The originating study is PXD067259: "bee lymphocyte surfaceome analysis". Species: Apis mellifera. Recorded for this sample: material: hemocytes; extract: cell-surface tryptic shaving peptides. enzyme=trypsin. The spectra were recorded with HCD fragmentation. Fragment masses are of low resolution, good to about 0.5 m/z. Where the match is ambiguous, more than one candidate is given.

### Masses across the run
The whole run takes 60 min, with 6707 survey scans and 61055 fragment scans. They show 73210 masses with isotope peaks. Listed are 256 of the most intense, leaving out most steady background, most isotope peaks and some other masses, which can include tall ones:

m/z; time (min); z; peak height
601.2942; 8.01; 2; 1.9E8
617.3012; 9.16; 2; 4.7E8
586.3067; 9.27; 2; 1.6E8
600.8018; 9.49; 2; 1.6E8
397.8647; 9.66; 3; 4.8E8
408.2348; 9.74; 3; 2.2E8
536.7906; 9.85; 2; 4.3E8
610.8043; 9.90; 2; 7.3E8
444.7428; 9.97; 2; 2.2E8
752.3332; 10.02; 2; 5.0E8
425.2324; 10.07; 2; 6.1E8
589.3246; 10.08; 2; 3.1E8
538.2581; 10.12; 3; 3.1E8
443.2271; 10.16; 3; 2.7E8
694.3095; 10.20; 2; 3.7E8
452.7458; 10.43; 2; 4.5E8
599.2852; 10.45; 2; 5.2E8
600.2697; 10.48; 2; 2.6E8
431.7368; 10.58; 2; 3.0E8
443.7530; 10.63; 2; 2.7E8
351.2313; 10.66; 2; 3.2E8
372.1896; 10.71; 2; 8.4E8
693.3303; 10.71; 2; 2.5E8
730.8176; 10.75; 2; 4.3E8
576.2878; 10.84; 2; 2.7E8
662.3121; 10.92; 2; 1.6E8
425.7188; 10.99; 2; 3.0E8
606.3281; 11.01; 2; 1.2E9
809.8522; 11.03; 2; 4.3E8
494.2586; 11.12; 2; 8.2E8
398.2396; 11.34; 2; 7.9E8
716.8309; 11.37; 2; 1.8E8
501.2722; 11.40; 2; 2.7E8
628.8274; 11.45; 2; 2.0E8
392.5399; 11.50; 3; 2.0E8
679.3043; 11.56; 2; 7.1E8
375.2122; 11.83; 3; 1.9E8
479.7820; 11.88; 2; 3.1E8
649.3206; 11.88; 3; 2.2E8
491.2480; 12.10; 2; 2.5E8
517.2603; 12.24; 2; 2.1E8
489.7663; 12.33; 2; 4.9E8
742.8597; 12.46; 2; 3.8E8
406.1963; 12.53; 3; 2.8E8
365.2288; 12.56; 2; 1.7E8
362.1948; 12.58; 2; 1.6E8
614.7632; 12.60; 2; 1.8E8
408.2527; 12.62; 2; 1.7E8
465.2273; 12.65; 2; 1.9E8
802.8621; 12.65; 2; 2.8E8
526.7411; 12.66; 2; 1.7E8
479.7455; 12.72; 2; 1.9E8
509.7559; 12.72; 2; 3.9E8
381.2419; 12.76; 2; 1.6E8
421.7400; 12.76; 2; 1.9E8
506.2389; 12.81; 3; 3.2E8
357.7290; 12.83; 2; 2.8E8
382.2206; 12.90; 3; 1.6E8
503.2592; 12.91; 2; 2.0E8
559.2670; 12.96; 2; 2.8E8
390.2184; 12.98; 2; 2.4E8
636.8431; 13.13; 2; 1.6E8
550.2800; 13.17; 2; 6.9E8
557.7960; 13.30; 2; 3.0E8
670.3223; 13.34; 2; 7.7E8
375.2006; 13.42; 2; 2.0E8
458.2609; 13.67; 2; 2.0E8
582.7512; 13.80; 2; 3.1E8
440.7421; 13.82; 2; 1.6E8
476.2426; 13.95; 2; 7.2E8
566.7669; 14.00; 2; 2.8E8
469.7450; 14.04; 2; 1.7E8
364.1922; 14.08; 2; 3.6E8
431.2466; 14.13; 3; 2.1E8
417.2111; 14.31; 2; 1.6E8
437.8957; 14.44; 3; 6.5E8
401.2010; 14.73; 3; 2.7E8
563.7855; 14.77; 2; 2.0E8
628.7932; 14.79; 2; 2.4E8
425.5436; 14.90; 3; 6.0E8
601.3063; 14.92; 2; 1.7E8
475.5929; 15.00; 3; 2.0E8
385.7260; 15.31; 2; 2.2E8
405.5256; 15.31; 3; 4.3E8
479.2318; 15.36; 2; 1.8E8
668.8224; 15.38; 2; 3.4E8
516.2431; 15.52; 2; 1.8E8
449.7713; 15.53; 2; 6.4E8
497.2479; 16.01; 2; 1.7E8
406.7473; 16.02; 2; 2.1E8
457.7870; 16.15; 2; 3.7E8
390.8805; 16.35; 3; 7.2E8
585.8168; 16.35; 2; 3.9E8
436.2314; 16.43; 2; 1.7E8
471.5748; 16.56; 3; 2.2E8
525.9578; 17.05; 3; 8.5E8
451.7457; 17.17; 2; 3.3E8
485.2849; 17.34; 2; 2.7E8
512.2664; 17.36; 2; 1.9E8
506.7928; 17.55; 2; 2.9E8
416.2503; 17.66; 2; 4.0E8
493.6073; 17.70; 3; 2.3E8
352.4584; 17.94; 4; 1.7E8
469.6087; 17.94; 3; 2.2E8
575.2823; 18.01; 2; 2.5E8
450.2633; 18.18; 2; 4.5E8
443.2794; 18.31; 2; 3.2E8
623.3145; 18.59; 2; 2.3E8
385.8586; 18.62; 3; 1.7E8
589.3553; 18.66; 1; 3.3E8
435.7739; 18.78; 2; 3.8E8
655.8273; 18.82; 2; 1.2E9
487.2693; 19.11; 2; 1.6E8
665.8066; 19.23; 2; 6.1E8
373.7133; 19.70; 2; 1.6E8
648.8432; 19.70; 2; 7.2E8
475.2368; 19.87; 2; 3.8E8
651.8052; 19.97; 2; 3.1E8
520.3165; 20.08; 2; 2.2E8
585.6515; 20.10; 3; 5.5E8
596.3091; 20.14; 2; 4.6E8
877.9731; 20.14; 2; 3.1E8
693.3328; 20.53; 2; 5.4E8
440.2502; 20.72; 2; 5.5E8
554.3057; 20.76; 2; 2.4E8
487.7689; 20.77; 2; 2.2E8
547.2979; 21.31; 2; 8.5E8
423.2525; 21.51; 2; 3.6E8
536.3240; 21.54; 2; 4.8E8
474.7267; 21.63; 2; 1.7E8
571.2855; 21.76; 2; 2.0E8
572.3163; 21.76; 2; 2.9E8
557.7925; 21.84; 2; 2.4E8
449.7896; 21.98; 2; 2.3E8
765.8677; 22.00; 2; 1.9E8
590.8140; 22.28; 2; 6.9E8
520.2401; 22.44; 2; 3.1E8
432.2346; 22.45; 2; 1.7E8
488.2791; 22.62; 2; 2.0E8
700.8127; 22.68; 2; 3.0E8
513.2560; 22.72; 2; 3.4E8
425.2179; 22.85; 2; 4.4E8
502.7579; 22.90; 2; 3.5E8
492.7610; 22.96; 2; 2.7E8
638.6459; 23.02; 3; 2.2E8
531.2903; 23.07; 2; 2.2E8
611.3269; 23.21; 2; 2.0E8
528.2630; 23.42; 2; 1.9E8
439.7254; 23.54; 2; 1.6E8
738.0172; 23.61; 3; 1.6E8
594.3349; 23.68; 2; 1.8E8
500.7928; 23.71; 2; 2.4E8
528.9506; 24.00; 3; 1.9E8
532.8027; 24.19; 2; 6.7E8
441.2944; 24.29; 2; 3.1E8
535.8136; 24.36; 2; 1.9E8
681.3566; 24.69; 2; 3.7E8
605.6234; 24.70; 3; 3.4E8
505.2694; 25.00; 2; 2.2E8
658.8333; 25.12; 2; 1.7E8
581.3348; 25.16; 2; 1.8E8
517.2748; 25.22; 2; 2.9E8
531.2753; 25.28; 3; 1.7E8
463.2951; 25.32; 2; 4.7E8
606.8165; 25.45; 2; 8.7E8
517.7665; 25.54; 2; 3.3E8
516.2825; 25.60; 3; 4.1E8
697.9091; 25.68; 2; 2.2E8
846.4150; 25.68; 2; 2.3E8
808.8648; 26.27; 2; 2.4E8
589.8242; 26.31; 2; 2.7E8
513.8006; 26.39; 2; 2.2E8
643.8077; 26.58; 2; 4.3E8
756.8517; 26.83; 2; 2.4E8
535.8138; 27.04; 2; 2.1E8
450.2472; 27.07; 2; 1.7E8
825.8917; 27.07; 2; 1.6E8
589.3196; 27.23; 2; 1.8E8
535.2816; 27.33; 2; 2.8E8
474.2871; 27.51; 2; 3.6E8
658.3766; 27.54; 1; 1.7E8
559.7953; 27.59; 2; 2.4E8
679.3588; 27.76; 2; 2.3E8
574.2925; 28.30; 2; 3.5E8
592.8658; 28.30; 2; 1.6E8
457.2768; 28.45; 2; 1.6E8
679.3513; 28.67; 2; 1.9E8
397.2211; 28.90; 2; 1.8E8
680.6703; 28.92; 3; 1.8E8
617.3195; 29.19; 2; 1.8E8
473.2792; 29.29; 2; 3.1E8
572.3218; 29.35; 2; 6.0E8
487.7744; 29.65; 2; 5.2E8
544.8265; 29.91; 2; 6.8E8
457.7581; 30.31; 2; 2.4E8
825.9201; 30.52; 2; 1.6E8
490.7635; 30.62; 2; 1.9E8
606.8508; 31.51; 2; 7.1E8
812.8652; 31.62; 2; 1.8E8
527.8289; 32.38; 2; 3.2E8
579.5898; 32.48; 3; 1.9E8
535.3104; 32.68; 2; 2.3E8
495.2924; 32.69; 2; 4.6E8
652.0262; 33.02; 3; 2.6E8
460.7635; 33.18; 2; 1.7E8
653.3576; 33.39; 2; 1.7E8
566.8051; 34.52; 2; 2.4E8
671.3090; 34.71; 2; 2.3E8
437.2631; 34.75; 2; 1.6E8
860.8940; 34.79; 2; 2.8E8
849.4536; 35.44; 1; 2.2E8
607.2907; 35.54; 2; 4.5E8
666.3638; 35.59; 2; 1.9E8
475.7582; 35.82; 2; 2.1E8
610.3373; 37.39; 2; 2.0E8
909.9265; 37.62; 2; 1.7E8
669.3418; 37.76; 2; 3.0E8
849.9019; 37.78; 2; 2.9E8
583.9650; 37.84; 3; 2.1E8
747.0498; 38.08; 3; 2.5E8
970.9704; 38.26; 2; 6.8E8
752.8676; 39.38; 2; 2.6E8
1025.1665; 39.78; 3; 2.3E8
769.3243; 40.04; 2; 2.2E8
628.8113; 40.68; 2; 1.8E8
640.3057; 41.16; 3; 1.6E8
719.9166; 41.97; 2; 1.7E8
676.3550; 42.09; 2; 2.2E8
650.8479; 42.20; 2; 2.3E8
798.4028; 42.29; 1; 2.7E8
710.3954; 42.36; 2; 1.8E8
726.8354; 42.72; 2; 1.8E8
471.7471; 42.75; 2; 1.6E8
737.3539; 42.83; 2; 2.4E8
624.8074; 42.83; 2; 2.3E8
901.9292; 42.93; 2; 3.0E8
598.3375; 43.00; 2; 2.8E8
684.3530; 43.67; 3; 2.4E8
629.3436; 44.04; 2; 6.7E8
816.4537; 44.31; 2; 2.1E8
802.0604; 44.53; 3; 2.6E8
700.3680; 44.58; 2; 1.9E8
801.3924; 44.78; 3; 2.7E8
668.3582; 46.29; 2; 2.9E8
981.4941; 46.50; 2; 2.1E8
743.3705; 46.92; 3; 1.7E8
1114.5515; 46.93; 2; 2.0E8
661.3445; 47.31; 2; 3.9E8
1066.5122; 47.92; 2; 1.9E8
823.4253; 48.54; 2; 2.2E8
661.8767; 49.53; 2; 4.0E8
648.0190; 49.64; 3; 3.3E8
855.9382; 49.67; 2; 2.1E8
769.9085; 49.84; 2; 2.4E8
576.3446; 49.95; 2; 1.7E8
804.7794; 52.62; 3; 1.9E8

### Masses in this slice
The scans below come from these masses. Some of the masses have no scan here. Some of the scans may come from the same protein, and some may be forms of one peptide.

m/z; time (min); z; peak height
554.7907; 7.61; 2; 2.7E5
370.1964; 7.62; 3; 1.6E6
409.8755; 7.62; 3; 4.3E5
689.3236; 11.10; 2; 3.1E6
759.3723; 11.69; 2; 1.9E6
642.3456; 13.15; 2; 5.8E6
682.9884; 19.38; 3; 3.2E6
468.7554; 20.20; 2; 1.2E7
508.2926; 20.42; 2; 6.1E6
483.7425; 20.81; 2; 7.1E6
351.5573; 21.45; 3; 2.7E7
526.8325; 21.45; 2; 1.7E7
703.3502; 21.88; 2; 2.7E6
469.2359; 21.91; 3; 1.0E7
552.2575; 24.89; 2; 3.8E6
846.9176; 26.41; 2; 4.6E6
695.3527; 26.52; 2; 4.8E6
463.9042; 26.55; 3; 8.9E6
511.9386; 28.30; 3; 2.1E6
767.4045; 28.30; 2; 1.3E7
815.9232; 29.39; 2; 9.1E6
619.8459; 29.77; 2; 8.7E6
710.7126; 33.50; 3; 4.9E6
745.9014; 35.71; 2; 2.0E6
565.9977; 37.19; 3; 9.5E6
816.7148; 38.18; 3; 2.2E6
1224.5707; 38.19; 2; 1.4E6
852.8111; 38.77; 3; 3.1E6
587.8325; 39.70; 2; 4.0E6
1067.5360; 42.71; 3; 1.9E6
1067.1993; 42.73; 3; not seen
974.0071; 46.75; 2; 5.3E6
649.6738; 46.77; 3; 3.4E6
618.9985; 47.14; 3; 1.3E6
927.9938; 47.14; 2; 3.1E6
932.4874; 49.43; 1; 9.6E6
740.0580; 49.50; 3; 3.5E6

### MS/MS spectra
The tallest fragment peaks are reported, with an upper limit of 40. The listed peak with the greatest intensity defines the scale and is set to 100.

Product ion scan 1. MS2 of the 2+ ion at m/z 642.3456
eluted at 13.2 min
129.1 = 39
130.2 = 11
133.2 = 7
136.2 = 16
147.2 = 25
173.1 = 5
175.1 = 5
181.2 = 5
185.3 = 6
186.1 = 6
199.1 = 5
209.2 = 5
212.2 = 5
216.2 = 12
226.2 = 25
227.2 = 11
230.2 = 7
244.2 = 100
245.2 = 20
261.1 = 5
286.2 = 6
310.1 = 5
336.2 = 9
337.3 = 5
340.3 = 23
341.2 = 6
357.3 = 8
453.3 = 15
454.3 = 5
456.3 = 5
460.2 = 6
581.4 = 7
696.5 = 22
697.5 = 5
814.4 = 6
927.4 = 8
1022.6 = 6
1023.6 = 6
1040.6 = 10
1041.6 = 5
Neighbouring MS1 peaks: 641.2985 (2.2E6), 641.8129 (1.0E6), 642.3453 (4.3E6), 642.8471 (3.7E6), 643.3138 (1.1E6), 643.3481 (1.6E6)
Identified fragments: none
Best match: unassigned

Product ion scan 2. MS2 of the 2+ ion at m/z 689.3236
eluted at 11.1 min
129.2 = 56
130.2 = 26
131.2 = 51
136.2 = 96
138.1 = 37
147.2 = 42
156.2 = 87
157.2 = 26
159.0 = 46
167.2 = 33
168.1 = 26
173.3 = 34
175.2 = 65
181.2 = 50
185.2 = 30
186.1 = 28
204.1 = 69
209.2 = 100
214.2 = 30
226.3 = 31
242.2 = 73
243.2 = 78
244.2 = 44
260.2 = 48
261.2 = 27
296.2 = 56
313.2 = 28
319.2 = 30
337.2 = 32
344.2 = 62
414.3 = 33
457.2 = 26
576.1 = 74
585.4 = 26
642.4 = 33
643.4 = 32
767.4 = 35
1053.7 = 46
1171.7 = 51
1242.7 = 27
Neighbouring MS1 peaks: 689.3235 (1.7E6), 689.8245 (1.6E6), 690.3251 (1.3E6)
Identified fragments: 136.2 Imm-Y, 156.2 y1, 243.2 y2, 242.2 b3-H2O, 344.2 y3, 131.2 a2, 260.2 b3, 159.0 b2, 138.1 y1-H2O, 642.4 y6, 313.2 b4-H2O, 457.2 y4, 585.4 y5
Best match: SATAQNYGQITSH (confidence 99%)
From: Uncharacterized protein LOC552728 (LOC552728, A0A7M7MPW4)

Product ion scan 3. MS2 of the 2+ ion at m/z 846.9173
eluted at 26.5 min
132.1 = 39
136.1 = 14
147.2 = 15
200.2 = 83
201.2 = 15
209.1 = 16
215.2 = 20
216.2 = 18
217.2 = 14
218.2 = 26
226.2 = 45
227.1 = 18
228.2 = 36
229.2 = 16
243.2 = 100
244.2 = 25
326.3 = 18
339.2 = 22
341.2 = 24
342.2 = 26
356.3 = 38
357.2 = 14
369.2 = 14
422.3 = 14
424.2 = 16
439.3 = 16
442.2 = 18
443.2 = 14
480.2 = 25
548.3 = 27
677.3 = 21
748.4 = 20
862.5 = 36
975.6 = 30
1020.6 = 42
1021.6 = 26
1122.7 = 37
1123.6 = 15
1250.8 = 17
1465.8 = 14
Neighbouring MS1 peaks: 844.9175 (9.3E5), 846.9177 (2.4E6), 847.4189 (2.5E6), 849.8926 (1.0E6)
Identified fragments: 200.2 a2, 1122.7 y11, 228.2 b2, 862.5 y9, 975.6 y10, 548.3 y6, 342.2 b3, 677.3 y7, 748.4 y8, 1250.8 y12, 1123.6 y11 M+1, 443.2 b4, 1465.8 y14
Best match: NINTQFLNAESGGATR (confidence 99%)
From: Uncharacterized protein LOC552728 (LOC552728, A0A7M7MPW4)

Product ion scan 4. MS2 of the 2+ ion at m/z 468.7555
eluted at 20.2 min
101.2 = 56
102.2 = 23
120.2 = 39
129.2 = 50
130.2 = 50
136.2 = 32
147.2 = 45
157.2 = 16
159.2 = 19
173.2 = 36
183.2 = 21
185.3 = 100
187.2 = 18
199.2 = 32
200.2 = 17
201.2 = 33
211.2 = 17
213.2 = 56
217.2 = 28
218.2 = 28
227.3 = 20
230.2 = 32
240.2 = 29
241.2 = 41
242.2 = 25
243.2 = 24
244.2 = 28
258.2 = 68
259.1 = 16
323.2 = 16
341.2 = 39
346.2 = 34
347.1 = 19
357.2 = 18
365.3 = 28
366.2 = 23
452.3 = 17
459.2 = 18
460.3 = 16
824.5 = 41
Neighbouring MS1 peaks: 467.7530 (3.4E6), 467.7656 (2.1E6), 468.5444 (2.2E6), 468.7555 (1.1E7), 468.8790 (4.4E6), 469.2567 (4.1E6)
Identified fragments: 129.2 y1-H2O, 147.2 y1, 120.2 Imm-F, 173.2 a2, 201.2 b2, 365.3 y3, 218.2 y2, 183.2 b2-H2O, 459.2 b4
Best match: ISEELFAK (confidence 99%)
From: Uncharacterized protein LOC552728 (LOC552728, A0A7M7MPW4)

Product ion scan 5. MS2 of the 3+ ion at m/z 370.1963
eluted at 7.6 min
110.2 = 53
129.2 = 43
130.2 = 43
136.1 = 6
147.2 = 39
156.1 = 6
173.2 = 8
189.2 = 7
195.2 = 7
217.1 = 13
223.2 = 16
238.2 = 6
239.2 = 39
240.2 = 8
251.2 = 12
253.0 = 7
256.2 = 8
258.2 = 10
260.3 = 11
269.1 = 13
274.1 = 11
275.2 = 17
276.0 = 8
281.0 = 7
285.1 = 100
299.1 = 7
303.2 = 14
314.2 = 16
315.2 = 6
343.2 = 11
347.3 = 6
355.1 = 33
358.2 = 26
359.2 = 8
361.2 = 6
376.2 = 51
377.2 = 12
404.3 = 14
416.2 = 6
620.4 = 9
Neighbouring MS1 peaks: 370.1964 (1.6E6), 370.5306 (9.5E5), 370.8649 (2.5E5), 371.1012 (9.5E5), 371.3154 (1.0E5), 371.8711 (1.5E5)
Identified fragments: 110.2 Imm-H, 376.2 b3, 129.2 y1-H2O, 239.2 b2, 147.2 y1, 358.2 b3-H2O, 404.3 y4, 377.2 b3 M+1, 260.3 y2, 258.2 y5-H2O²⁺, 620.4 y6, 359.2 b3-H2O M+1, 416.2 b8-H2O²⁺, 347.3 y3
Best match: THHISEGSIK (confidence 99%)
From: Cytochrome c oxidase subunit 6A1, mitochondrial (LOC726042, A0A7M7FZU5)

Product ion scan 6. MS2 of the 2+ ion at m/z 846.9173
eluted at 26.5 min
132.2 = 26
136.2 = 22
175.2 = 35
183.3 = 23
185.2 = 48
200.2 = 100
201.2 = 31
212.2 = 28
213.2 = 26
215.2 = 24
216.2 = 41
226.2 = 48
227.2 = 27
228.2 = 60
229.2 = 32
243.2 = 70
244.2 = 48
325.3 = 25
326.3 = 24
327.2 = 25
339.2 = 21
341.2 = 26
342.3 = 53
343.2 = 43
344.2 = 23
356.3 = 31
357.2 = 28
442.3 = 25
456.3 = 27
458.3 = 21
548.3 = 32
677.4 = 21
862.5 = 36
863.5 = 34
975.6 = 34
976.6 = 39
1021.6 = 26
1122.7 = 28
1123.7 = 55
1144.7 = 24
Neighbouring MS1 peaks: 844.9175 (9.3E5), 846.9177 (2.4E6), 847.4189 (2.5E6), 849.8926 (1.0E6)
The same precursor as scan 3 and at about the same time. The peaks in common include that scan's b2, b3, y6, y7, y9, y10 and y11.
Identified fragments: 200.2 a2, 228.2 b2, 342.3 b3, 862.5 y9, 175.2 y1, 975.6 y10, 548.3 y6, 1122.7 y11, 325.3 b3-NH3, 677.4 y7
Best match: NINTQFLNAESGGATR (confidence 99%)
From: Uncharacterized protein LOC552728 (LOC552728, A0A7M7MPW4)

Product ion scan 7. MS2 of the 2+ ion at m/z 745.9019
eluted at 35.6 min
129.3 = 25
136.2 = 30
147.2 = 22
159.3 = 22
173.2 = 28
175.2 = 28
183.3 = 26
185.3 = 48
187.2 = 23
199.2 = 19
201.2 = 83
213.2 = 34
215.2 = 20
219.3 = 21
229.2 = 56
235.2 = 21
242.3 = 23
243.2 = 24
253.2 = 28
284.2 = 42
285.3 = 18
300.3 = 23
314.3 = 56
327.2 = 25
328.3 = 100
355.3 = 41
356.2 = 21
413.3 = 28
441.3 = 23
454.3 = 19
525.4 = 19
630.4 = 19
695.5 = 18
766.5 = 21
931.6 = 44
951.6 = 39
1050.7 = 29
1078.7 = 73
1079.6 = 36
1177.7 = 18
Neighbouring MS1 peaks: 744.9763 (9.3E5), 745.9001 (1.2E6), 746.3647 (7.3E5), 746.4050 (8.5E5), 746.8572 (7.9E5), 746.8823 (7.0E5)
Identified fragments: 201.2 b2, 1078.7 y10, 314.3 b3, 931.6 y9, 1079.6 y10 M+1, 175.2 y1, 173.2 a2, 413.3 b4, 183.3 b2-H2O, 630.4 y6, 1177.7 y11
Best match: EALVFSTINAGVNR (confidence 90%)
From: Uncharacterized protein LOC552728 (LOC552728, A0A7M7MPW4)

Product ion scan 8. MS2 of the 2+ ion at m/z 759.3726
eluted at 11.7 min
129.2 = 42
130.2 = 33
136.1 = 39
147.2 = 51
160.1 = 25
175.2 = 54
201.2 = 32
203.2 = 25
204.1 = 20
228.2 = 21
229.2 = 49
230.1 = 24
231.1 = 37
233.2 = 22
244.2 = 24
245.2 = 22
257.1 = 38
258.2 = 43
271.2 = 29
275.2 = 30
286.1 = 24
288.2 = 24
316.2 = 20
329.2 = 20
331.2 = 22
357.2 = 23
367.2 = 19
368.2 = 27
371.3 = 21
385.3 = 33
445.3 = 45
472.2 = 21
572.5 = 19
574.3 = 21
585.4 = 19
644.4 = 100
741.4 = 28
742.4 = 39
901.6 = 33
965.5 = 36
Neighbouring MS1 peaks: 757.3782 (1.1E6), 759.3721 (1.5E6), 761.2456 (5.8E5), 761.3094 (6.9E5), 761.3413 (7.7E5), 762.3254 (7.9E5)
Identified fragments: 147.2 y1, 445.3 y4, 129.2 y1-H2O, 257.1 y2-H2O, 901.6 y8, 275.2 y2, 357.2 y3-NH3, 233.2 b2, 574.3 y5, 329.2 b3-H2O
Best match: MTNNGVNNVEAVQK (confidence 90%)
From: Transferrin (Tsf1, Q86PH6)

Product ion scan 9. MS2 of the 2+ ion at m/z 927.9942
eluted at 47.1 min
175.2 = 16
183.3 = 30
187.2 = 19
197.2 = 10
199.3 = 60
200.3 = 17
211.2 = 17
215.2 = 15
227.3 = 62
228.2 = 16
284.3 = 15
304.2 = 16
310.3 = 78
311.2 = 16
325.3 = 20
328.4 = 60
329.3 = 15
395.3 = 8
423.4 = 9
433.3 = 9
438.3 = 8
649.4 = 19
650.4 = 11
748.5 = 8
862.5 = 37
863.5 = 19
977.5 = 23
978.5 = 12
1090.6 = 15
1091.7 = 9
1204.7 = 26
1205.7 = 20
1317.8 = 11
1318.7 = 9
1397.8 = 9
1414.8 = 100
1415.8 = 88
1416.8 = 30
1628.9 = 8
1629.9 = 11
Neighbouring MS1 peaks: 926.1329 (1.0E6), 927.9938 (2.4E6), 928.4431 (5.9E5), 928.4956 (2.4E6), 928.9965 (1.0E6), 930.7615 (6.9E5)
Identified fragments: 1414.8 y12, 1415.8 y12 M+1, 310.3 b3-H2O, 227.3 b2, 199.3 a2, 328.4 b3, 862.5 y7, 1204.7 y10, 977.5 y8, 1205.7 y10 M+1, 863.5 y7 M+1, 649.4 y5, 175.2 y1, 304.2 y2, 1090.6 y9, 978.5 y8 M+1, 1317.8 y11, 650.4 y5 M+1, 1397.8 y12-NH3, 433.3 y3, 1091.7 y9 M+1, 1318.7 y11 M+1, 423.4 b4-H2O, 1628.9 y14, 748.5 y6
Best match: IITLPLNLDNVSEEER (confidence 99%)
From: 39S ribosomal protein L55, mitochondrial (LOC107965674, A0A7M7IJD4)

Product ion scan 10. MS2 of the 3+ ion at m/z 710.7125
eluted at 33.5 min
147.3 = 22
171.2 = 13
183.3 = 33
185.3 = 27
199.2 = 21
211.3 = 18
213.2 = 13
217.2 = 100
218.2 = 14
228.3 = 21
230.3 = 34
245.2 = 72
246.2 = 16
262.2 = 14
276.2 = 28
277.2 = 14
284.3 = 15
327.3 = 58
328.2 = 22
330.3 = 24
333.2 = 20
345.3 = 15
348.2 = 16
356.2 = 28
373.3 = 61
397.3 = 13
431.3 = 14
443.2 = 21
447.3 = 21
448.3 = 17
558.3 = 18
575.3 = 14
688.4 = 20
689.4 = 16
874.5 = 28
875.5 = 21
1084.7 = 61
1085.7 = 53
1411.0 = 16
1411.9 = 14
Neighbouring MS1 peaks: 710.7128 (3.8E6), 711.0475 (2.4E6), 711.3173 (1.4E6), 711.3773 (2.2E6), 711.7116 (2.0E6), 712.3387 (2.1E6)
Identified fragments: 217.2 a2, 245.2 b2, 373.3 b3, 1084.7 y10, 874.5 y8, 356.2 b3-NH3, 276.2 y2, 147.3 y1, 447.3 y4, 333.2 y3, 688.4 y6, 558.3 y5-NH3, 1411.0 y13, 345.3 a3, 575.3 y5, 1411.9 y13 M+1
Best match: PFQPSYPTKPISVLQNGEK (confidence 99%)
From: Uncharacterized protein LOC552728 (LOC552728, A0A7M7MPW4)

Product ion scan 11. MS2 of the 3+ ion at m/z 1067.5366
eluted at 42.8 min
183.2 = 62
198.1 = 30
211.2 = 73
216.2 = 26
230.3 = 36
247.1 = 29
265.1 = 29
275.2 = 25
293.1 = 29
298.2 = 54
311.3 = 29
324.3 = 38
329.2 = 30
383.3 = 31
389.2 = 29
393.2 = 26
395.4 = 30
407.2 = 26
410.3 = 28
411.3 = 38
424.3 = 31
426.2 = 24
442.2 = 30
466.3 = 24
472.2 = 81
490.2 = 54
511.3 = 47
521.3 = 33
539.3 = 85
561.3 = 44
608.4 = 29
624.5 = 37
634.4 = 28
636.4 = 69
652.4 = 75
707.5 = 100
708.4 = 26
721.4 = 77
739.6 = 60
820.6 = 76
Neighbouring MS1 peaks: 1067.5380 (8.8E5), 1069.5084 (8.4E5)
Identified fragments: none
Best match: none found

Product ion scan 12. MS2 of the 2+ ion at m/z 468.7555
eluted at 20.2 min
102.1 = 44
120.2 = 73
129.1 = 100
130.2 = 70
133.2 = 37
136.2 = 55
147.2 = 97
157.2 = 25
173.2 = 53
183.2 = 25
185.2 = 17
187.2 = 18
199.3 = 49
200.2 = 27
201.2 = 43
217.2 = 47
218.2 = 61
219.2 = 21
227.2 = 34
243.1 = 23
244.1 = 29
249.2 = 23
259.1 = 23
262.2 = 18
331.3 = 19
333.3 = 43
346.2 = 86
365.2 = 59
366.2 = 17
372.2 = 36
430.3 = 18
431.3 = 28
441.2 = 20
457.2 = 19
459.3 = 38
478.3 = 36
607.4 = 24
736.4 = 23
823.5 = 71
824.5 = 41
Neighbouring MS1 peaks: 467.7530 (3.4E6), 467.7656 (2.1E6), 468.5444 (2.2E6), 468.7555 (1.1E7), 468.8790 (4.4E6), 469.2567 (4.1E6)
The same precursor as scan 4 and at about the same time. The peaks in common include scan 4's b2, b4, y1, y2 and y3.
Identified fragments: 129.1 y1-H2O, 147.2 y1, 120.2 Imm-F, 823.5 y7, 218.2 y2, 365.2 y3, 173.2 a2, 201.2 b2, 824.5 y7 M+1, 459.3 b4, 478.3 y4, 431.3 a4, 183.2 b2-H2O, 607.4 y5, 736.4 y6, 441.2 b4-H2O, 366.2 y3 M+1
Best match: ISEELFAK (confidence 99%)
From: Uncharacterized protein LOC552728 (LOC552728, A0A7M7MPW4)

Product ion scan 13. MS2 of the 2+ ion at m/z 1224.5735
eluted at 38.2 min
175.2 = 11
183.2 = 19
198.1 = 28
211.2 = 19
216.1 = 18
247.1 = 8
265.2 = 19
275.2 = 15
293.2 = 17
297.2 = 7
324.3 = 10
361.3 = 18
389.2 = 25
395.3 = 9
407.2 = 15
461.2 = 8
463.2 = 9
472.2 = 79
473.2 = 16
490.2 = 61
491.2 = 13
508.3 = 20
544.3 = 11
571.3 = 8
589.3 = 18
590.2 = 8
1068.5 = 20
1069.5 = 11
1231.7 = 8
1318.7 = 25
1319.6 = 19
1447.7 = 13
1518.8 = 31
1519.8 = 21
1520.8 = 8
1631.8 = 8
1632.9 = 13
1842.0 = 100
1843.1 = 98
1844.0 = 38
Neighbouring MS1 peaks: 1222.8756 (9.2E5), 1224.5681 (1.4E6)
Identified fragments: 1842.0 y17, 1843.1 y17 M+1, 490.2 b4-H2O, 1518.8 y14, 1318.7 y12, 389.2 b3-H2O, 1519.8 y14 M+1, 1068.5 y10, 508.3 b4, 1319.6 y12 M+1, 265.2 a2, 589.3 b5-H2O, 293.2 b2, 275.2 b2-H2O, 407.2 b3, 1447.7 y13, 1069.5 y10 M+1, 175.2 y1, 1631.8 y15, 1231.7 y11
Best match: EYNTVPIIAESYGSGSTNFNER (confidence 99%)
From: Transferrin (Tsf1, Q86PH6)

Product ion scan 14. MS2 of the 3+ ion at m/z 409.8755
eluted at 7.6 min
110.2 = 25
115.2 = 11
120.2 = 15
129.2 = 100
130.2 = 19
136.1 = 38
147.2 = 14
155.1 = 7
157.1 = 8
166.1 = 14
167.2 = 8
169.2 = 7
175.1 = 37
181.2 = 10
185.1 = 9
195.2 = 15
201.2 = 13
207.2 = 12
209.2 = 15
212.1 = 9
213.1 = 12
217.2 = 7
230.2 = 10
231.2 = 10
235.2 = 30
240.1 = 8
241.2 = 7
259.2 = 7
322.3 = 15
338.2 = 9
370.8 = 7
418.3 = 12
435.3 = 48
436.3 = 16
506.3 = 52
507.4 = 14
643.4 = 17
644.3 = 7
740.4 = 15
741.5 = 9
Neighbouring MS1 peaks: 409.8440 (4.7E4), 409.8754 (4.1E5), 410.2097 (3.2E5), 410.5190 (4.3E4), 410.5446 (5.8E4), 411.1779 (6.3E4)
Identified fragments: 506.3 y4, 435.3 y3, 136.1 Imm-Y, 175.1 y1, 110.2 Imm-H, 643.4 y5, 436.3 y3 M+1, 322.3 y5²⁺, 740.4 y6, 507.4 y4 M+1, 213.1 b2-NH3, 418.3 y3-NH3, 230.2 b2, 741.5 y6 M+1, 338.2 y2, 212.1 b2-H2O, 157.1 y1-H2O, 644.3 y5 M+1, 370.8 y6²⁺
Best match: TKEEPHAPYR (confidence 98%)
From: Transferrin (Tsf1, Q86PH6)

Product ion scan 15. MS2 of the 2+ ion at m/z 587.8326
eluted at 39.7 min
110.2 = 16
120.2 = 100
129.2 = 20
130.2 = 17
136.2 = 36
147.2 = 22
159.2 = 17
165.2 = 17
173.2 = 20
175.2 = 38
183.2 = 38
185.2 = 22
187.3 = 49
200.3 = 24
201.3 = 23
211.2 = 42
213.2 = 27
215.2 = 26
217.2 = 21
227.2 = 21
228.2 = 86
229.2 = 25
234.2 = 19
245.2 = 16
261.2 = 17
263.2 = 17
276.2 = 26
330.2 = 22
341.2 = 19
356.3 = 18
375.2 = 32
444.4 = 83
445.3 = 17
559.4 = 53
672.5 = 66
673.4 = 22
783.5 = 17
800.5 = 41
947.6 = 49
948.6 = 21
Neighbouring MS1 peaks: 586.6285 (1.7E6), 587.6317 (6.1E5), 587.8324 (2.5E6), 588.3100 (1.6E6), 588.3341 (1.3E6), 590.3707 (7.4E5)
Identified fragments: 120.2 Imm-F, 228.2 b2, 444.4 y4, 672.5 y6, 559.4 y5, 947.6 y8, 211.2 b2-NH3, 800.5 y7, 175.2 y1, 375.2 b3, 200.3 a2, 673.4 y6 M+1, 948.6 y8 M+1, 445.3 y4 M+1, 783.5 y7-NH3
Best match: LNFQIDGIVR (confidence 99%)
From: Uncharacterized protein LOC552728 (LOC552728, A0A7M7MPW4)

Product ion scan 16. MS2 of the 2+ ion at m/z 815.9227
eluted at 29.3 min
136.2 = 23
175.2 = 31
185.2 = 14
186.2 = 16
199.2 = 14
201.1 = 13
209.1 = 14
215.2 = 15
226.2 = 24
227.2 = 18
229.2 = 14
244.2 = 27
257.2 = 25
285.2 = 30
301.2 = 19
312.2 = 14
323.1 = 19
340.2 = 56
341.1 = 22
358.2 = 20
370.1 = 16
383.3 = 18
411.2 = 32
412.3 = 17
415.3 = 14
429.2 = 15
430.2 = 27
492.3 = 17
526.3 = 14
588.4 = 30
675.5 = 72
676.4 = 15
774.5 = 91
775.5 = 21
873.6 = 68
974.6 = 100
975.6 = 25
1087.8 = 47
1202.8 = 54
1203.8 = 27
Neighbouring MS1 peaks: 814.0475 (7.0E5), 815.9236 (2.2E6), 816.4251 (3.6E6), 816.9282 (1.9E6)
Identified fragments: 974.6 y10, 774.5 y8, 675.5 y7, 873.6 y9, 340.2 b3-H2O, 1202.8 y12, 1087.8 y11, 411.2 b4-H2O, 175.2 y1, 588.4 y6, 244.2 b2, 1203.8 y12 M+1, 975.6 y10 M+1, 226.2 b2-H2O, 775.5 y8 M+1, 358.2 b3, 676.4 y7 M+1, 429.2 b4, 526.3 b5-H2O
Best match: ENNADLTVVSGGSVLR (confidence 99%)
From: Transferrin (Tsf1, Q86PH6)

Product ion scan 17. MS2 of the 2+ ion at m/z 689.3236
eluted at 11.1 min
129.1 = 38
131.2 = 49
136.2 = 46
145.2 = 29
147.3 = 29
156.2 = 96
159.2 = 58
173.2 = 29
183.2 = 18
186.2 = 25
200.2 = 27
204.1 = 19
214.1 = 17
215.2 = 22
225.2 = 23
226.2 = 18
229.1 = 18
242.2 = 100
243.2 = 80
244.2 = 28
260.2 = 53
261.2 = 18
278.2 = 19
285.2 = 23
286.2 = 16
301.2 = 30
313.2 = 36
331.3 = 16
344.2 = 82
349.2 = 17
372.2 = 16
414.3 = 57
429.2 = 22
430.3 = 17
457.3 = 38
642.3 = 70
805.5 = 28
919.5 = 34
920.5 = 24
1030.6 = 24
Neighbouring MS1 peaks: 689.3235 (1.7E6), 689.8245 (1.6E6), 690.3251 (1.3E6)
The same precursor as scan 2 and at about the same time. Shared peaks include scan 2's b2, b3, y1, y3, y4 and y6.
Identified fragments: 242.2 b3-H2O, 156.2 y1, 344.2 y3, 642.3 y6, 159.2 b2, 260.2 b3, 131.2 a2, 136.2 Imm-Y, 457.3 y4, 313.2 b4-H2O, 919.5 y8, 805.5 y7, 1030.6 y9-NH3, 920.5 y8 M+1, 225.2 y2-H2O, 331.3 b4
Best match: SATAQNYGQITSH (confidence 99%)
From: Uncharacterized protein LOC552728 (LOC552728, A0A7M7MPW4)

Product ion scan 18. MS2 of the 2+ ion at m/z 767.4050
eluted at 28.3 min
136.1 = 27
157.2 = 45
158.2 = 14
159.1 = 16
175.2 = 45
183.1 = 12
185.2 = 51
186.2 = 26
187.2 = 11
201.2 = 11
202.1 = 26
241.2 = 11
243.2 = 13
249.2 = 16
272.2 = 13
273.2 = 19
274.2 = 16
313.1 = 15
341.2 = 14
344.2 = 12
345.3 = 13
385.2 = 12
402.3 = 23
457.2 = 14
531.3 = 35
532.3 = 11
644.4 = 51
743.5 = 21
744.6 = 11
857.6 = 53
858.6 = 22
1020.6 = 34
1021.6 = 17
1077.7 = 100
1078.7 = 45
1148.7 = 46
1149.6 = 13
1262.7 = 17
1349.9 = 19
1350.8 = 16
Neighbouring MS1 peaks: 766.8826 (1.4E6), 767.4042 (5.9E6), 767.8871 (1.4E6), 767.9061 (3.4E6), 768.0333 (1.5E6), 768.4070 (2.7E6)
Identified fragments: 1077.7 y9, 857.6 y7, 185.2 b2, 644.4 y5, 1148.7 y10, 1078.7 y9 M+1, 175.2 y1, 157.2 a2, 531.3 y4, 1020.6 y8, 136.1 Imm-Y, 402.3 y3, 858.6 y7 M+1, 743.5 y6, 1349.9 y12, 1021.6 y8 M+1, 1262.7 y11, 274.2 y2, 1350.8 y12 M+1, 457.2 b5, 1149.6 y10 M+1, 272.2 b3, 385.2 y3-NH3, 532.3 y4 M+1, 744.6 y6 M+1
Best match: LASNAGYNVIEQVR (confidence 99%)
From: Transferrin (Tsf1, Q86PH6)

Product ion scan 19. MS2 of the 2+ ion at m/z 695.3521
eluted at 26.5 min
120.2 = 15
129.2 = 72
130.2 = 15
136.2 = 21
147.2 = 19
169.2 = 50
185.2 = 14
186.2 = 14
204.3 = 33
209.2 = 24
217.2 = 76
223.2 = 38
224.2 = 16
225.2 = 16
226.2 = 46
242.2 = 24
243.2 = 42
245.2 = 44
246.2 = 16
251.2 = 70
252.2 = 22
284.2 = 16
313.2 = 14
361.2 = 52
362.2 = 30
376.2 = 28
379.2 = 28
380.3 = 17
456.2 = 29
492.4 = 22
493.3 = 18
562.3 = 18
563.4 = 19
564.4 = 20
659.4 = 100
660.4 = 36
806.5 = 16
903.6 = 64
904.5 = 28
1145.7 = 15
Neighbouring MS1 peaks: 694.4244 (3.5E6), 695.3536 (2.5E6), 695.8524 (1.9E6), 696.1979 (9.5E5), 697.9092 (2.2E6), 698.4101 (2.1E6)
Identified fragments: 659.4 y6, 217.2 a2, 129.2 y1-H2O, 903.6 y8, 245.2 b2, 660.4 y6 M+1, 204.3 y2, 376.2 y4, 904.5 y8 M+1, 564.4 y10-H2O²⁺, 147.2 y1, 562.3 y5, 806.5 y7, 1145.7 y10, 120.2 Imm-F, 186.2 y2-H2O
Best match: IMNKPFPWGDGK (confidence 99%)
From: Cytochrome c oxidase subunit 6A1, mitochondrial (LOC726042, A0A7M7FZU5)

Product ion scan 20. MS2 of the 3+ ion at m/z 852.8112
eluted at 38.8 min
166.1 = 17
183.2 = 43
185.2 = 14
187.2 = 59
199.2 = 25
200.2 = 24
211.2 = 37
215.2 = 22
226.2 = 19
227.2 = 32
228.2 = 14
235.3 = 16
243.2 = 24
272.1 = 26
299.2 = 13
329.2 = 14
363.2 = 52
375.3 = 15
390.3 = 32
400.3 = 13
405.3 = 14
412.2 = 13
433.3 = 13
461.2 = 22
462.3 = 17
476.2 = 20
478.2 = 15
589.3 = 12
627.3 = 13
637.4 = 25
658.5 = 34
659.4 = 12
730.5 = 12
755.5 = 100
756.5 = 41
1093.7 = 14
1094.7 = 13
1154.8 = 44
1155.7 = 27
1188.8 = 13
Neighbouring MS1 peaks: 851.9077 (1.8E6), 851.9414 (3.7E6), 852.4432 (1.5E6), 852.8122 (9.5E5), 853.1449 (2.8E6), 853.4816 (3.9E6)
Identified fragments: 755.5 y7, 187.2 a2, 1154.8 y11, 756.5 y7 M+1, 658.5 y6, 1155.7 y11 M+1, 215.2 b2, 1093.7 b10, 329.2 b3, 627.3 y12²⁺, 659.4 y6 M+1
Best match: TINKPPISNQPIVPSSQPPPIGFK (confidence 90%)
From: Uncharacterized protein LOC552728 (LOC552728, A0A7M7MPW4)

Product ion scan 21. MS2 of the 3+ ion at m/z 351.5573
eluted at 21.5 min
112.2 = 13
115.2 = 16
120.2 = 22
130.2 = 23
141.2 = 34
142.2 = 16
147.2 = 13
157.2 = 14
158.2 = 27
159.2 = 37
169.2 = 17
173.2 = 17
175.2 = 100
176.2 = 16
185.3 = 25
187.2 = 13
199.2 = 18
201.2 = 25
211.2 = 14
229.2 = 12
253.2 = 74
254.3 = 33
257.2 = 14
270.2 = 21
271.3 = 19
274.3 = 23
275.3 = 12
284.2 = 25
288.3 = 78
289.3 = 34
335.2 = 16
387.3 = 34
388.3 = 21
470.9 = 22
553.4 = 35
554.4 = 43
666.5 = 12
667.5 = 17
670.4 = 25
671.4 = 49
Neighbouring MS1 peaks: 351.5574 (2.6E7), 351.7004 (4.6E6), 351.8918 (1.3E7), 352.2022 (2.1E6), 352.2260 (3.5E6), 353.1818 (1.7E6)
Identified fragments: 175.2 y1, 288.3 y2, 253.2 b2-NH3, 387.3 y3, 670.4 y6, 270.2 b2, 666.5 b6
Best match: RLIPADVLR (confidence 65%); else LLRPADIVR (confidence 30%)
From: Uncharacterized protein LOC411622 (411622, A0A7M7R8E8), if the peptide is right

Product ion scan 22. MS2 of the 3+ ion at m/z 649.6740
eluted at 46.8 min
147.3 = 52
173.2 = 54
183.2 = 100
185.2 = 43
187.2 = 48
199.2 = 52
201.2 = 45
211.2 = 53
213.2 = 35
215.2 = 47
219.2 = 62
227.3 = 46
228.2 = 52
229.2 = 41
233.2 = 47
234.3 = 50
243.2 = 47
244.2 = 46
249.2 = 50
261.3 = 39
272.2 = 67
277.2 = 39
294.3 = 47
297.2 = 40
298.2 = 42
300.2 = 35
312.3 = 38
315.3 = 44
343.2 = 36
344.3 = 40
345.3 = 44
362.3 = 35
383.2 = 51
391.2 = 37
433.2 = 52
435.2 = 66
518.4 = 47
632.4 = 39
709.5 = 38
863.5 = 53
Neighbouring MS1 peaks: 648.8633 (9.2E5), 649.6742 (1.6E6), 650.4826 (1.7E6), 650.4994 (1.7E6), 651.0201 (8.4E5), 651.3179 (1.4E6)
Identified fragments: 272.2 b3, 863.5 y8, 147.3 y1, 234.3 y2, 518.4 y5, 343.2 b4, 362.3 y3
Best match: GDVAFVPLTALSEEGVQSK (confidence 90%)
From: Transferrin (Tsf1, Q86PH6)

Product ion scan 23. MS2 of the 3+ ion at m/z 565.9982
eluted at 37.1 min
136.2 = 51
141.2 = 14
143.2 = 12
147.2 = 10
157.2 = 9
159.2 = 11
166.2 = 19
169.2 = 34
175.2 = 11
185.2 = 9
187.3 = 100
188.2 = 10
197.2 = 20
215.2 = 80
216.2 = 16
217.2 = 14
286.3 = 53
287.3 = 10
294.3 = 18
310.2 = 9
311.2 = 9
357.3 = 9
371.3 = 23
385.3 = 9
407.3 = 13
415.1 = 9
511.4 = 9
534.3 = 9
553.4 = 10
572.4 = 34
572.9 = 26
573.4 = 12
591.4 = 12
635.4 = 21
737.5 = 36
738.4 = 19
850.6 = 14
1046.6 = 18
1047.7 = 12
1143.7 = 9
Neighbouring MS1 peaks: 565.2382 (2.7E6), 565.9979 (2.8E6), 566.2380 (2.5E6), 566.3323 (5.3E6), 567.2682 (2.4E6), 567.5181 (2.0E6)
Identified fragments: 187.3 a2, 215.2 b2, 286.3 b3, 737.5 y6, 572.4 y10²⁺, 197.2 b2-H2O, 738.4 y6 M+1, 1046.6 y9, 850.6 y7, 1047.7 y9 M+1, 147.2 y1, 553.4 b6, 511.4 y4, 1143.7 y10, 357.3 a4, 385.3 b4
Best match: TLAVPAPPVLPENHLK (confidence 99%)
From: Transferrin (Tsf1, Q86PH6)

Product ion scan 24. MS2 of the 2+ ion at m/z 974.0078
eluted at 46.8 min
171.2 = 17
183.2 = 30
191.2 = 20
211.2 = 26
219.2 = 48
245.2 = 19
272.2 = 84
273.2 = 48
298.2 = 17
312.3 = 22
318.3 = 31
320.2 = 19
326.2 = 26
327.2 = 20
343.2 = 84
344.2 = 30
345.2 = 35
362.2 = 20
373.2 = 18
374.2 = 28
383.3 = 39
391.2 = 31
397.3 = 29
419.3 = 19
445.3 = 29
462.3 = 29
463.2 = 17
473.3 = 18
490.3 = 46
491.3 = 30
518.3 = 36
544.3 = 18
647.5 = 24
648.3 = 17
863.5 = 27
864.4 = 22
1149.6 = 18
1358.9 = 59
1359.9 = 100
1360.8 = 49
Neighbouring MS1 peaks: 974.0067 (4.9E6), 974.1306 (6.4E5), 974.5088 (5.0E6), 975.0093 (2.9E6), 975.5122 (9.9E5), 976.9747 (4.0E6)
The same neutral mass as scan 22, in a different charge state and at about the same time. The peaks in common include that scan's b3, b4, y3, y5 and y8.
Identified fragments: 343.2 b4, 272.2 b3, 1358.9 y13, 490.3 b5, 518.3 y5, 462.3 a5, 863.5 y8, 647.5 y6, 362.2 y3
Best match: GDVAFVPLTALSEEGVQSK (confidence 90%)
From: Transferrin (Tsf1, Q86PH6)

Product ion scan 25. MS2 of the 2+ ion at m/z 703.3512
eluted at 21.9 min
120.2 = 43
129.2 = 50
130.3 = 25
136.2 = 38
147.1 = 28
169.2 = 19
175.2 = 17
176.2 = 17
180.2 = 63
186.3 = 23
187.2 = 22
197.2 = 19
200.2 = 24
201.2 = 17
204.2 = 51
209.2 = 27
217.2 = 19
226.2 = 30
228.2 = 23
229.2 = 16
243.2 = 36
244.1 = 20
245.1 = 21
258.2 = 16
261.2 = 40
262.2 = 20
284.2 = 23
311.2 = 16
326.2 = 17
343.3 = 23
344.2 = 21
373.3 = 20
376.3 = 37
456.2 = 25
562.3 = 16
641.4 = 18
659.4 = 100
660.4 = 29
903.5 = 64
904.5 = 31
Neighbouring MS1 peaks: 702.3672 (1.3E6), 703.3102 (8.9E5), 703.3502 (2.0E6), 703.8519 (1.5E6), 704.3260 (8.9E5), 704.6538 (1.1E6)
Compared with scan 19, the neutral mass is about 16.00 Da heavier. The peaks in common include scan 19's y1, y2, y4, y5, y6 and y8. Shifted by that mass: that scan's b2 to 261.2.
Identified fragments: 659.4 y6, 903.5 y8, 204.2 y2, 129.2 y1-H2O, 120.2 Imm-F, 261.2 b2, 376.3 y4, 243.2 b2-H2O, 904.5 y8 M+1, 660.4 y6 M+1, 147.1 y1, 186.3 y2-H2O, 641.4 y6-H2O, 562.3 y5
Best match: IM(+15.99)NKPFPWGDGK (confidence 99%)
From: Cytochrome c oxidase subunit 6A1, mitochondrial (LOC726042, A0A7M7FZU5)

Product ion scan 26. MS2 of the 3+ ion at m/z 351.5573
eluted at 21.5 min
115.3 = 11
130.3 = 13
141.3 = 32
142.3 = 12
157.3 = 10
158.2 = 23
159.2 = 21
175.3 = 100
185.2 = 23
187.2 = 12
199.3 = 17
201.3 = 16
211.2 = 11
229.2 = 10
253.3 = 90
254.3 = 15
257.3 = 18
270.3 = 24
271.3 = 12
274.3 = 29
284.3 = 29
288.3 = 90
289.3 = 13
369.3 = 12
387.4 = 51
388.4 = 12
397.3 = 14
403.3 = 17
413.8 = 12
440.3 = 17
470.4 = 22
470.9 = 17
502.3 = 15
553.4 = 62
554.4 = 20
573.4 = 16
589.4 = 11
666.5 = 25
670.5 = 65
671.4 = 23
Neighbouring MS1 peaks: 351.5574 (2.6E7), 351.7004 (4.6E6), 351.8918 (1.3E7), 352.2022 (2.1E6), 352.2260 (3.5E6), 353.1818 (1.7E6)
Identified fragments: 175.3 y1, 670.5 y6, 387.4 y3, 274.3 y2, 666.5 b6, 671.4 y6 M+1, 470.4 y8²⁺, 257.3 y2-NH3, 199.3 a2, 573.4 y5, 502.3 y4, 388.4 y3 M+1, 413.8 y7²⁺
Best match: LLRPADIVR (confidence 90%)
From: Acyl carrier protein (LOC102654169, A0A7M7IEF5)

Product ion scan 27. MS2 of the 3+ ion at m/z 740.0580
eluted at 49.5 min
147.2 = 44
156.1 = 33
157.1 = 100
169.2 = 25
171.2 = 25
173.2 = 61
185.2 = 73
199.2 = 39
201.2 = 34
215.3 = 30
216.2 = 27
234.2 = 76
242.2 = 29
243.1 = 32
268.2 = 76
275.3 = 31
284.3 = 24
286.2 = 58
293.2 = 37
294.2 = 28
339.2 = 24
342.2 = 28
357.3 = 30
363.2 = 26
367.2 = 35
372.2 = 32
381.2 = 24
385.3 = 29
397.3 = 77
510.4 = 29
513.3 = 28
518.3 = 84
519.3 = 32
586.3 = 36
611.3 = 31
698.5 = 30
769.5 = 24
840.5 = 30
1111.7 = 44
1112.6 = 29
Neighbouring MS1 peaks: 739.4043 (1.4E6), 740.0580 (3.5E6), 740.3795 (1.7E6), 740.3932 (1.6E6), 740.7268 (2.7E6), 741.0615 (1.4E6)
Identified fragments: 157.1 a2, 397.3 y3, 234.2 y2, 268.2 b3-H2O, 185.2 b2, 286.2 b3, 1111.7 y11, 147.2 y1, 199.2 y3²⁺, 611.3 y5, 840.5 y8, 357.3 a4, 698.5 y6, 510.4 y4, 1112.6 y11 M+1, 385.3 b4, 769.5 y7
Best match: SPTVLEELTHGTLAASTLYSK (confidence 99%)
From: Transferrin (Tsf1, Q86PH6)

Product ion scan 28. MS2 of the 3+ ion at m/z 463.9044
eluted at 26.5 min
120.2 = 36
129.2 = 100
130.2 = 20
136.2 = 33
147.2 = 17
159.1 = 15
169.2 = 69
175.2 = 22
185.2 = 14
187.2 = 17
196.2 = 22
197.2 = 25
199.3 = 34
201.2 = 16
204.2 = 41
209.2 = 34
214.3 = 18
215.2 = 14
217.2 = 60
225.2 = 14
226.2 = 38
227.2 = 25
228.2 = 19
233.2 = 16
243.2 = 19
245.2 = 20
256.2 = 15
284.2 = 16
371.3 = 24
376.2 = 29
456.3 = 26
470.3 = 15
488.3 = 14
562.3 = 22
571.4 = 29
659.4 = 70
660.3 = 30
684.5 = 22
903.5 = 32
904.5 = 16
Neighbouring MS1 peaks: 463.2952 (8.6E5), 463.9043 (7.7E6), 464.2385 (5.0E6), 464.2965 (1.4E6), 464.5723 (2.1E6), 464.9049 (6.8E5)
Same neutral mass as scan 19, at another charge and at about the same time. Shared peaks include that scan's b2, y1, y2, y4, y5, y6 and y8.
Identified fragments: 129.2 y1-H2O, 659.4 y6, 217.2 a2, 204.2 y2, 120.2 Imm-F, 903.5 y8, 660.3 y6 M+1, 376.2 y4, 562.3 y5, 245.2 b2, 147.2 y1, 187.2 y2-NH3, 904.5 y8 M+1, 159.1 Imm-W, 470.3 b4-NH3
Best match: IMNKPFPWGDGK (confidence 99%)
From: Cytochrome c oxidase subunit 6A1, mitochondrial (LOC726042, A0A7M7FZU5)

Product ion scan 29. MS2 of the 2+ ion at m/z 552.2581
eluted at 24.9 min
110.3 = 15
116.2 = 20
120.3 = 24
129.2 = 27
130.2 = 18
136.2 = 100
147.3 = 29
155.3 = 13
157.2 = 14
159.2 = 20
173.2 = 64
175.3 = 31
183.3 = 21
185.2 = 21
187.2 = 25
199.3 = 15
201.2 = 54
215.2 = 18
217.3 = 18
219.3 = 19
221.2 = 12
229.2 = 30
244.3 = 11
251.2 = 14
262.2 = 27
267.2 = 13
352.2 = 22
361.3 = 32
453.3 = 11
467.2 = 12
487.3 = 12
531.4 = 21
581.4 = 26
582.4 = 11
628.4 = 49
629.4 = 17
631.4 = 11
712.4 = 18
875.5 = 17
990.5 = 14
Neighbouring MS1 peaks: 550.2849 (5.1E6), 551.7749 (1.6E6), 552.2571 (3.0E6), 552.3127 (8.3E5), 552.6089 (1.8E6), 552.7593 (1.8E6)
Identified fragments: 136.2 Imm-Y, 201.2 a2, 361.3 y3, 229.2 b2, 147.3 y1, 262.2 y2, 129.2 y1-H2O, 581.4 y5, 712.4 y6, 875.5 y7, 990.5 y8, 244.3 y2-H2O, 582.4 y5 M+1
Best match: IDYMGYVDK (confidence 99%)
From: Uncharacterized protein LOC552728 (LOC552728, A0A7M7MPW4)

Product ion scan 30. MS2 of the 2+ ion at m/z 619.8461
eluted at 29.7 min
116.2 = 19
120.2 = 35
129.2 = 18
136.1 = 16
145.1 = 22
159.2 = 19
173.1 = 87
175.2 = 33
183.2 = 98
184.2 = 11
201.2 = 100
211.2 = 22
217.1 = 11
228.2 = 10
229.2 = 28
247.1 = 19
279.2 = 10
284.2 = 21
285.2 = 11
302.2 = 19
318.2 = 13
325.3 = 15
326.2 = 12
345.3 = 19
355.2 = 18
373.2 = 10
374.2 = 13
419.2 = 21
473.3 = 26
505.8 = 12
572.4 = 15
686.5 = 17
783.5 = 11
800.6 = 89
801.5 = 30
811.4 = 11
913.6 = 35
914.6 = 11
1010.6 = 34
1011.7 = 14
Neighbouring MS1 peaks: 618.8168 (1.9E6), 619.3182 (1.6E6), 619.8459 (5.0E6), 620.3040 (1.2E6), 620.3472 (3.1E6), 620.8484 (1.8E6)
Identified fragments: 201.2 a2, 800.6 y7, 913.6 y8, 1010.6 y9, 175.2 y1, 801.5 y7 M+1, 229.2 b2, 473.3 y4, 211.2 b2-H2O, 345.3 y3, 686.5 y6, 572.4 y5, 1011.7 y9 M+1, 505.8 y9²⁺, 326.2 b3, 783.5 y7-NH3, 914.6 y8 M+1
Best match: DLPINNVQGLR (confidence 99%)
From: Transferrin (Tsf1, Q86PH6)

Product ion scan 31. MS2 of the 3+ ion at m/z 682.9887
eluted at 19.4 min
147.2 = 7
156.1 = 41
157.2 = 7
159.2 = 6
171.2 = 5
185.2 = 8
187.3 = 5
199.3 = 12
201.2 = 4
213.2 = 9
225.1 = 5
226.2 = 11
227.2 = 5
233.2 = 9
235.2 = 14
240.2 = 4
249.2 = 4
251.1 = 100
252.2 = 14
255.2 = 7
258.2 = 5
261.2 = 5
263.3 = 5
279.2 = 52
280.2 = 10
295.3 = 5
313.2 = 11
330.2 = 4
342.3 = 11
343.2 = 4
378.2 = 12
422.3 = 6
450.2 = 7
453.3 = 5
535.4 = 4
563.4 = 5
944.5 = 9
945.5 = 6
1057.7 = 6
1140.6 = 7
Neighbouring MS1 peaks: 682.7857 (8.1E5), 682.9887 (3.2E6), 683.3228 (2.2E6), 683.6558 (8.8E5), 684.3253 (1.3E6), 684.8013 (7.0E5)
Identified fragments: 251.1 a2, 279.2 b2, 156.1 y1, 378.2 b3, 342.3 y3, 944.5 y9, 255.2 y2, 1057.7 y10, 945.5 y9 M+1, 261.2 b2-H2O, 453.3 y4-NH3
Best match: DYVYPQSHITSANTQSVH (confidence 99%)
From: Uncharacterized protein LOC552728 (LOC552728, A0A7M7MPW4)

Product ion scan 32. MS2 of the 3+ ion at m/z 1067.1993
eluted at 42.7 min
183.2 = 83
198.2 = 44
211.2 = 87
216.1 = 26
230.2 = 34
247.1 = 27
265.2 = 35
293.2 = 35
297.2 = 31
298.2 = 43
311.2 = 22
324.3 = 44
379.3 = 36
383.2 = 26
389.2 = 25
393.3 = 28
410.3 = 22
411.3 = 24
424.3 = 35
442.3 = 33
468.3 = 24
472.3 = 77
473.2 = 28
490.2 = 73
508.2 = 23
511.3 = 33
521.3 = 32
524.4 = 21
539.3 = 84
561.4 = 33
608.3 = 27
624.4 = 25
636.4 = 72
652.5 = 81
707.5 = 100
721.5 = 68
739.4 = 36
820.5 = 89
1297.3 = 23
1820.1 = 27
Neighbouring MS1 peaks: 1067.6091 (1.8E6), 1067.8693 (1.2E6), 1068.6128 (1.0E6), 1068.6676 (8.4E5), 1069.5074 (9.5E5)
Compared with scan 13, this peptide measures about 751.44 Da heavier. Shared peaks include scan 13's b2 and b4. Shifted by that mass: that scan's y10 to 1820.1 (y18 here).
Identified fragments: 490.2 b4-H2O, 379.3 a3, 293.2 b2, 265.2 a2, 1820.1 y18, 216.1 y2-H2O, 389.2 b3-H2O, 508.2 b4, 1297.3 y25²⁺
Best match: EYNTVPIIAESYGSGSTNFNERPAVAVVSK (confidence 60%)
From: Transferrin (Tsf1, Q86PH6), if the peptide is right

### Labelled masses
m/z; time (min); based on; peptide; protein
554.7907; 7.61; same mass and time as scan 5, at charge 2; THHISEGSIK; Cytochrome c oxidase subunit 6A1, mitochondrial (A0A7M7FZU5)
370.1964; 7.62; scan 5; THHISEGSIK; Cytochrome c oxidase subunit 6A1, mitochondrial (A0A7M7FZU5)
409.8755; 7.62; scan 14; TKEEPHAPYR; Tsf1
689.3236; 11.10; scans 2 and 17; SATAQNYGQITSH; Uncharacterized protein LOC552728 (A0A7M7MPW4)
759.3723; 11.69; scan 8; MTNNGVNNVEAVQK; Tsf1
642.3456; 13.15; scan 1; unknown; -
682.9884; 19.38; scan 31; DYVYPQSHITSANTQSVH; Uncharacterized protein LOC552728 (A0A7M7MPW4)
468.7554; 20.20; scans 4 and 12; ISEELFAK; Uncharacterized protein LOC552728 (A0A7M7MPW4)
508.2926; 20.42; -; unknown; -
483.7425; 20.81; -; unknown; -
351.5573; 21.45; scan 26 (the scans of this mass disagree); LLRPADIVR; Acyl carrier protein (A0A7M7IEF5)
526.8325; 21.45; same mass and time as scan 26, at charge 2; LLRPADIVR; Acyl carrier protein (A0A7M7IEF5)
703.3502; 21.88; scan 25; IM(+15.99)NKPFPWGDGK; Cytochrome c oxidase subunit 6A1, mitochondrial (A0A7M7FZU5)
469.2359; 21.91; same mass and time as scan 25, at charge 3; IM(+15.99)NKPFPWGDGK; Cytochrome c oxidase subunit 6A1, mitochondrial (A0A7M7FZU5)
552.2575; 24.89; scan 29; IDYMGYVDK; Uncharacterized protein LOC552728 (A0A7M7MPW4)
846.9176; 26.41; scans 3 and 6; NINTQFLNAESGGATR; Uncharacterized protein LOC552728 (A0A7M7MPW4)
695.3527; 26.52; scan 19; IMNKPFPWGDGK; Cytochrome c oxidase subunit 6A1, mitochondrial (A0A7M7FZU5)
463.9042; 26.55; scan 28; IMNKPFPWGDGK; Cytochrome c oxidase subunit 6A1, mitochondrial (A0A7M7FZU5)
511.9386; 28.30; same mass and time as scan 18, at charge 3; LASNAGYNVIEQVR; Tsf1
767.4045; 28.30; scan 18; LASNAGYNVIEQVR; Tsf1
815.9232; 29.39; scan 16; ENNADLTVVSGGSVLR; Tsf1
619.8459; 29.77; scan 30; DLPINNVQGLR; Tsf1
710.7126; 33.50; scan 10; PFQPSYPTKPISVLQNGEK; Uncharacterized protein LOC552728 (A0A7M7MPW4)
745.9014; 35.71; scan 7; EALVFSTINAGVNR; Uncharacterized protein LOC552728 (A0A7M7MPW4)
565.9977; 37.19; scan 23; TLAVPAPPVLPENHLK; Tsf1
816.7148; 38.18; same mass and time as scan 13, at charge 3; EYNTVPIIAESYGSGSTNFNER; Tsf1
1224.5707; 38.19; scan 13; EYNTVPIIAESYGSGSTNFNER; Tsf1
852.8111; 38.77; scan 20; TINKPPISNQPIVPSSQPPPIGFK; Uncharacterized protein LOC552728 (A0A7M7MPW4)
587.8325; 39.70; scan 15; LNFQIDGIVR; Uncharacterized protein LOC552728 (A0A7M7MPW4)
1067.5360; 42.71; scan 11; unknown; -
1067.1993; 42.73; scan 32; EYNTVPIIAESYGSGSTNFNERPAVAVVSK (uncertain); Tsf1, if the peptide is right
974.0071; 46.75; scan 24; GDVAFVPLTALSEEGVQSK; Tsf1
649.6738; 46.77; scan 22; GDVAFVPLTALSEEGVQSK; Tsf1
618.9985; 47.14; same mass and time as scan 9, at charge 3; IITLPLNLDNVSEEER; 39S ribosomal protein L55, mitochondrial (A0A7M7IJD4)
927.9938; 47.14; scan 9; IITLPLNLDNVSEEER; 39S ribosomal protein L55, mitochondrial (A0A7M7IJD4)
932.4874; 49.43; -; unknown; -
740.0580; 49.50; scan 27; SPTVLEELTHGTLAASTLYSK; Tsf1

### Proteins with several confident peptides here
- Scans 2, 3, 4, 6, 7, 10, 12, 15, 17, 20, 29 and 31: 9 peptides of Uncharacterized protein LOC552728 (LOC552728, A0A7M7MPW4). These scans cover residues 66-81, 87-105, 128-140, 163-204, 302-315, 435-442, 596-604 and 616-625 of its 686 residues.
- Scans 5, 19, 25 and 28: 2 peptides of Cytochrome c oxidase subunit 6A1, mitochondrial (LOC726042, A0A7M7FZU5). These scans cover residues 29-38 and 82-93 of its 114 residues.
- Scans 8, 13, 14, 16, 18, 22, 23, 24, 27 and 30: 9 peptides of Transferrin (Tsf1, Q86PH6). These scans cover residues 99-122, 132-142, 312-325, 352-367, 432-447, 451-472, 588-606 and 643-663 of its 712 residues. Scan 32 may belong here too.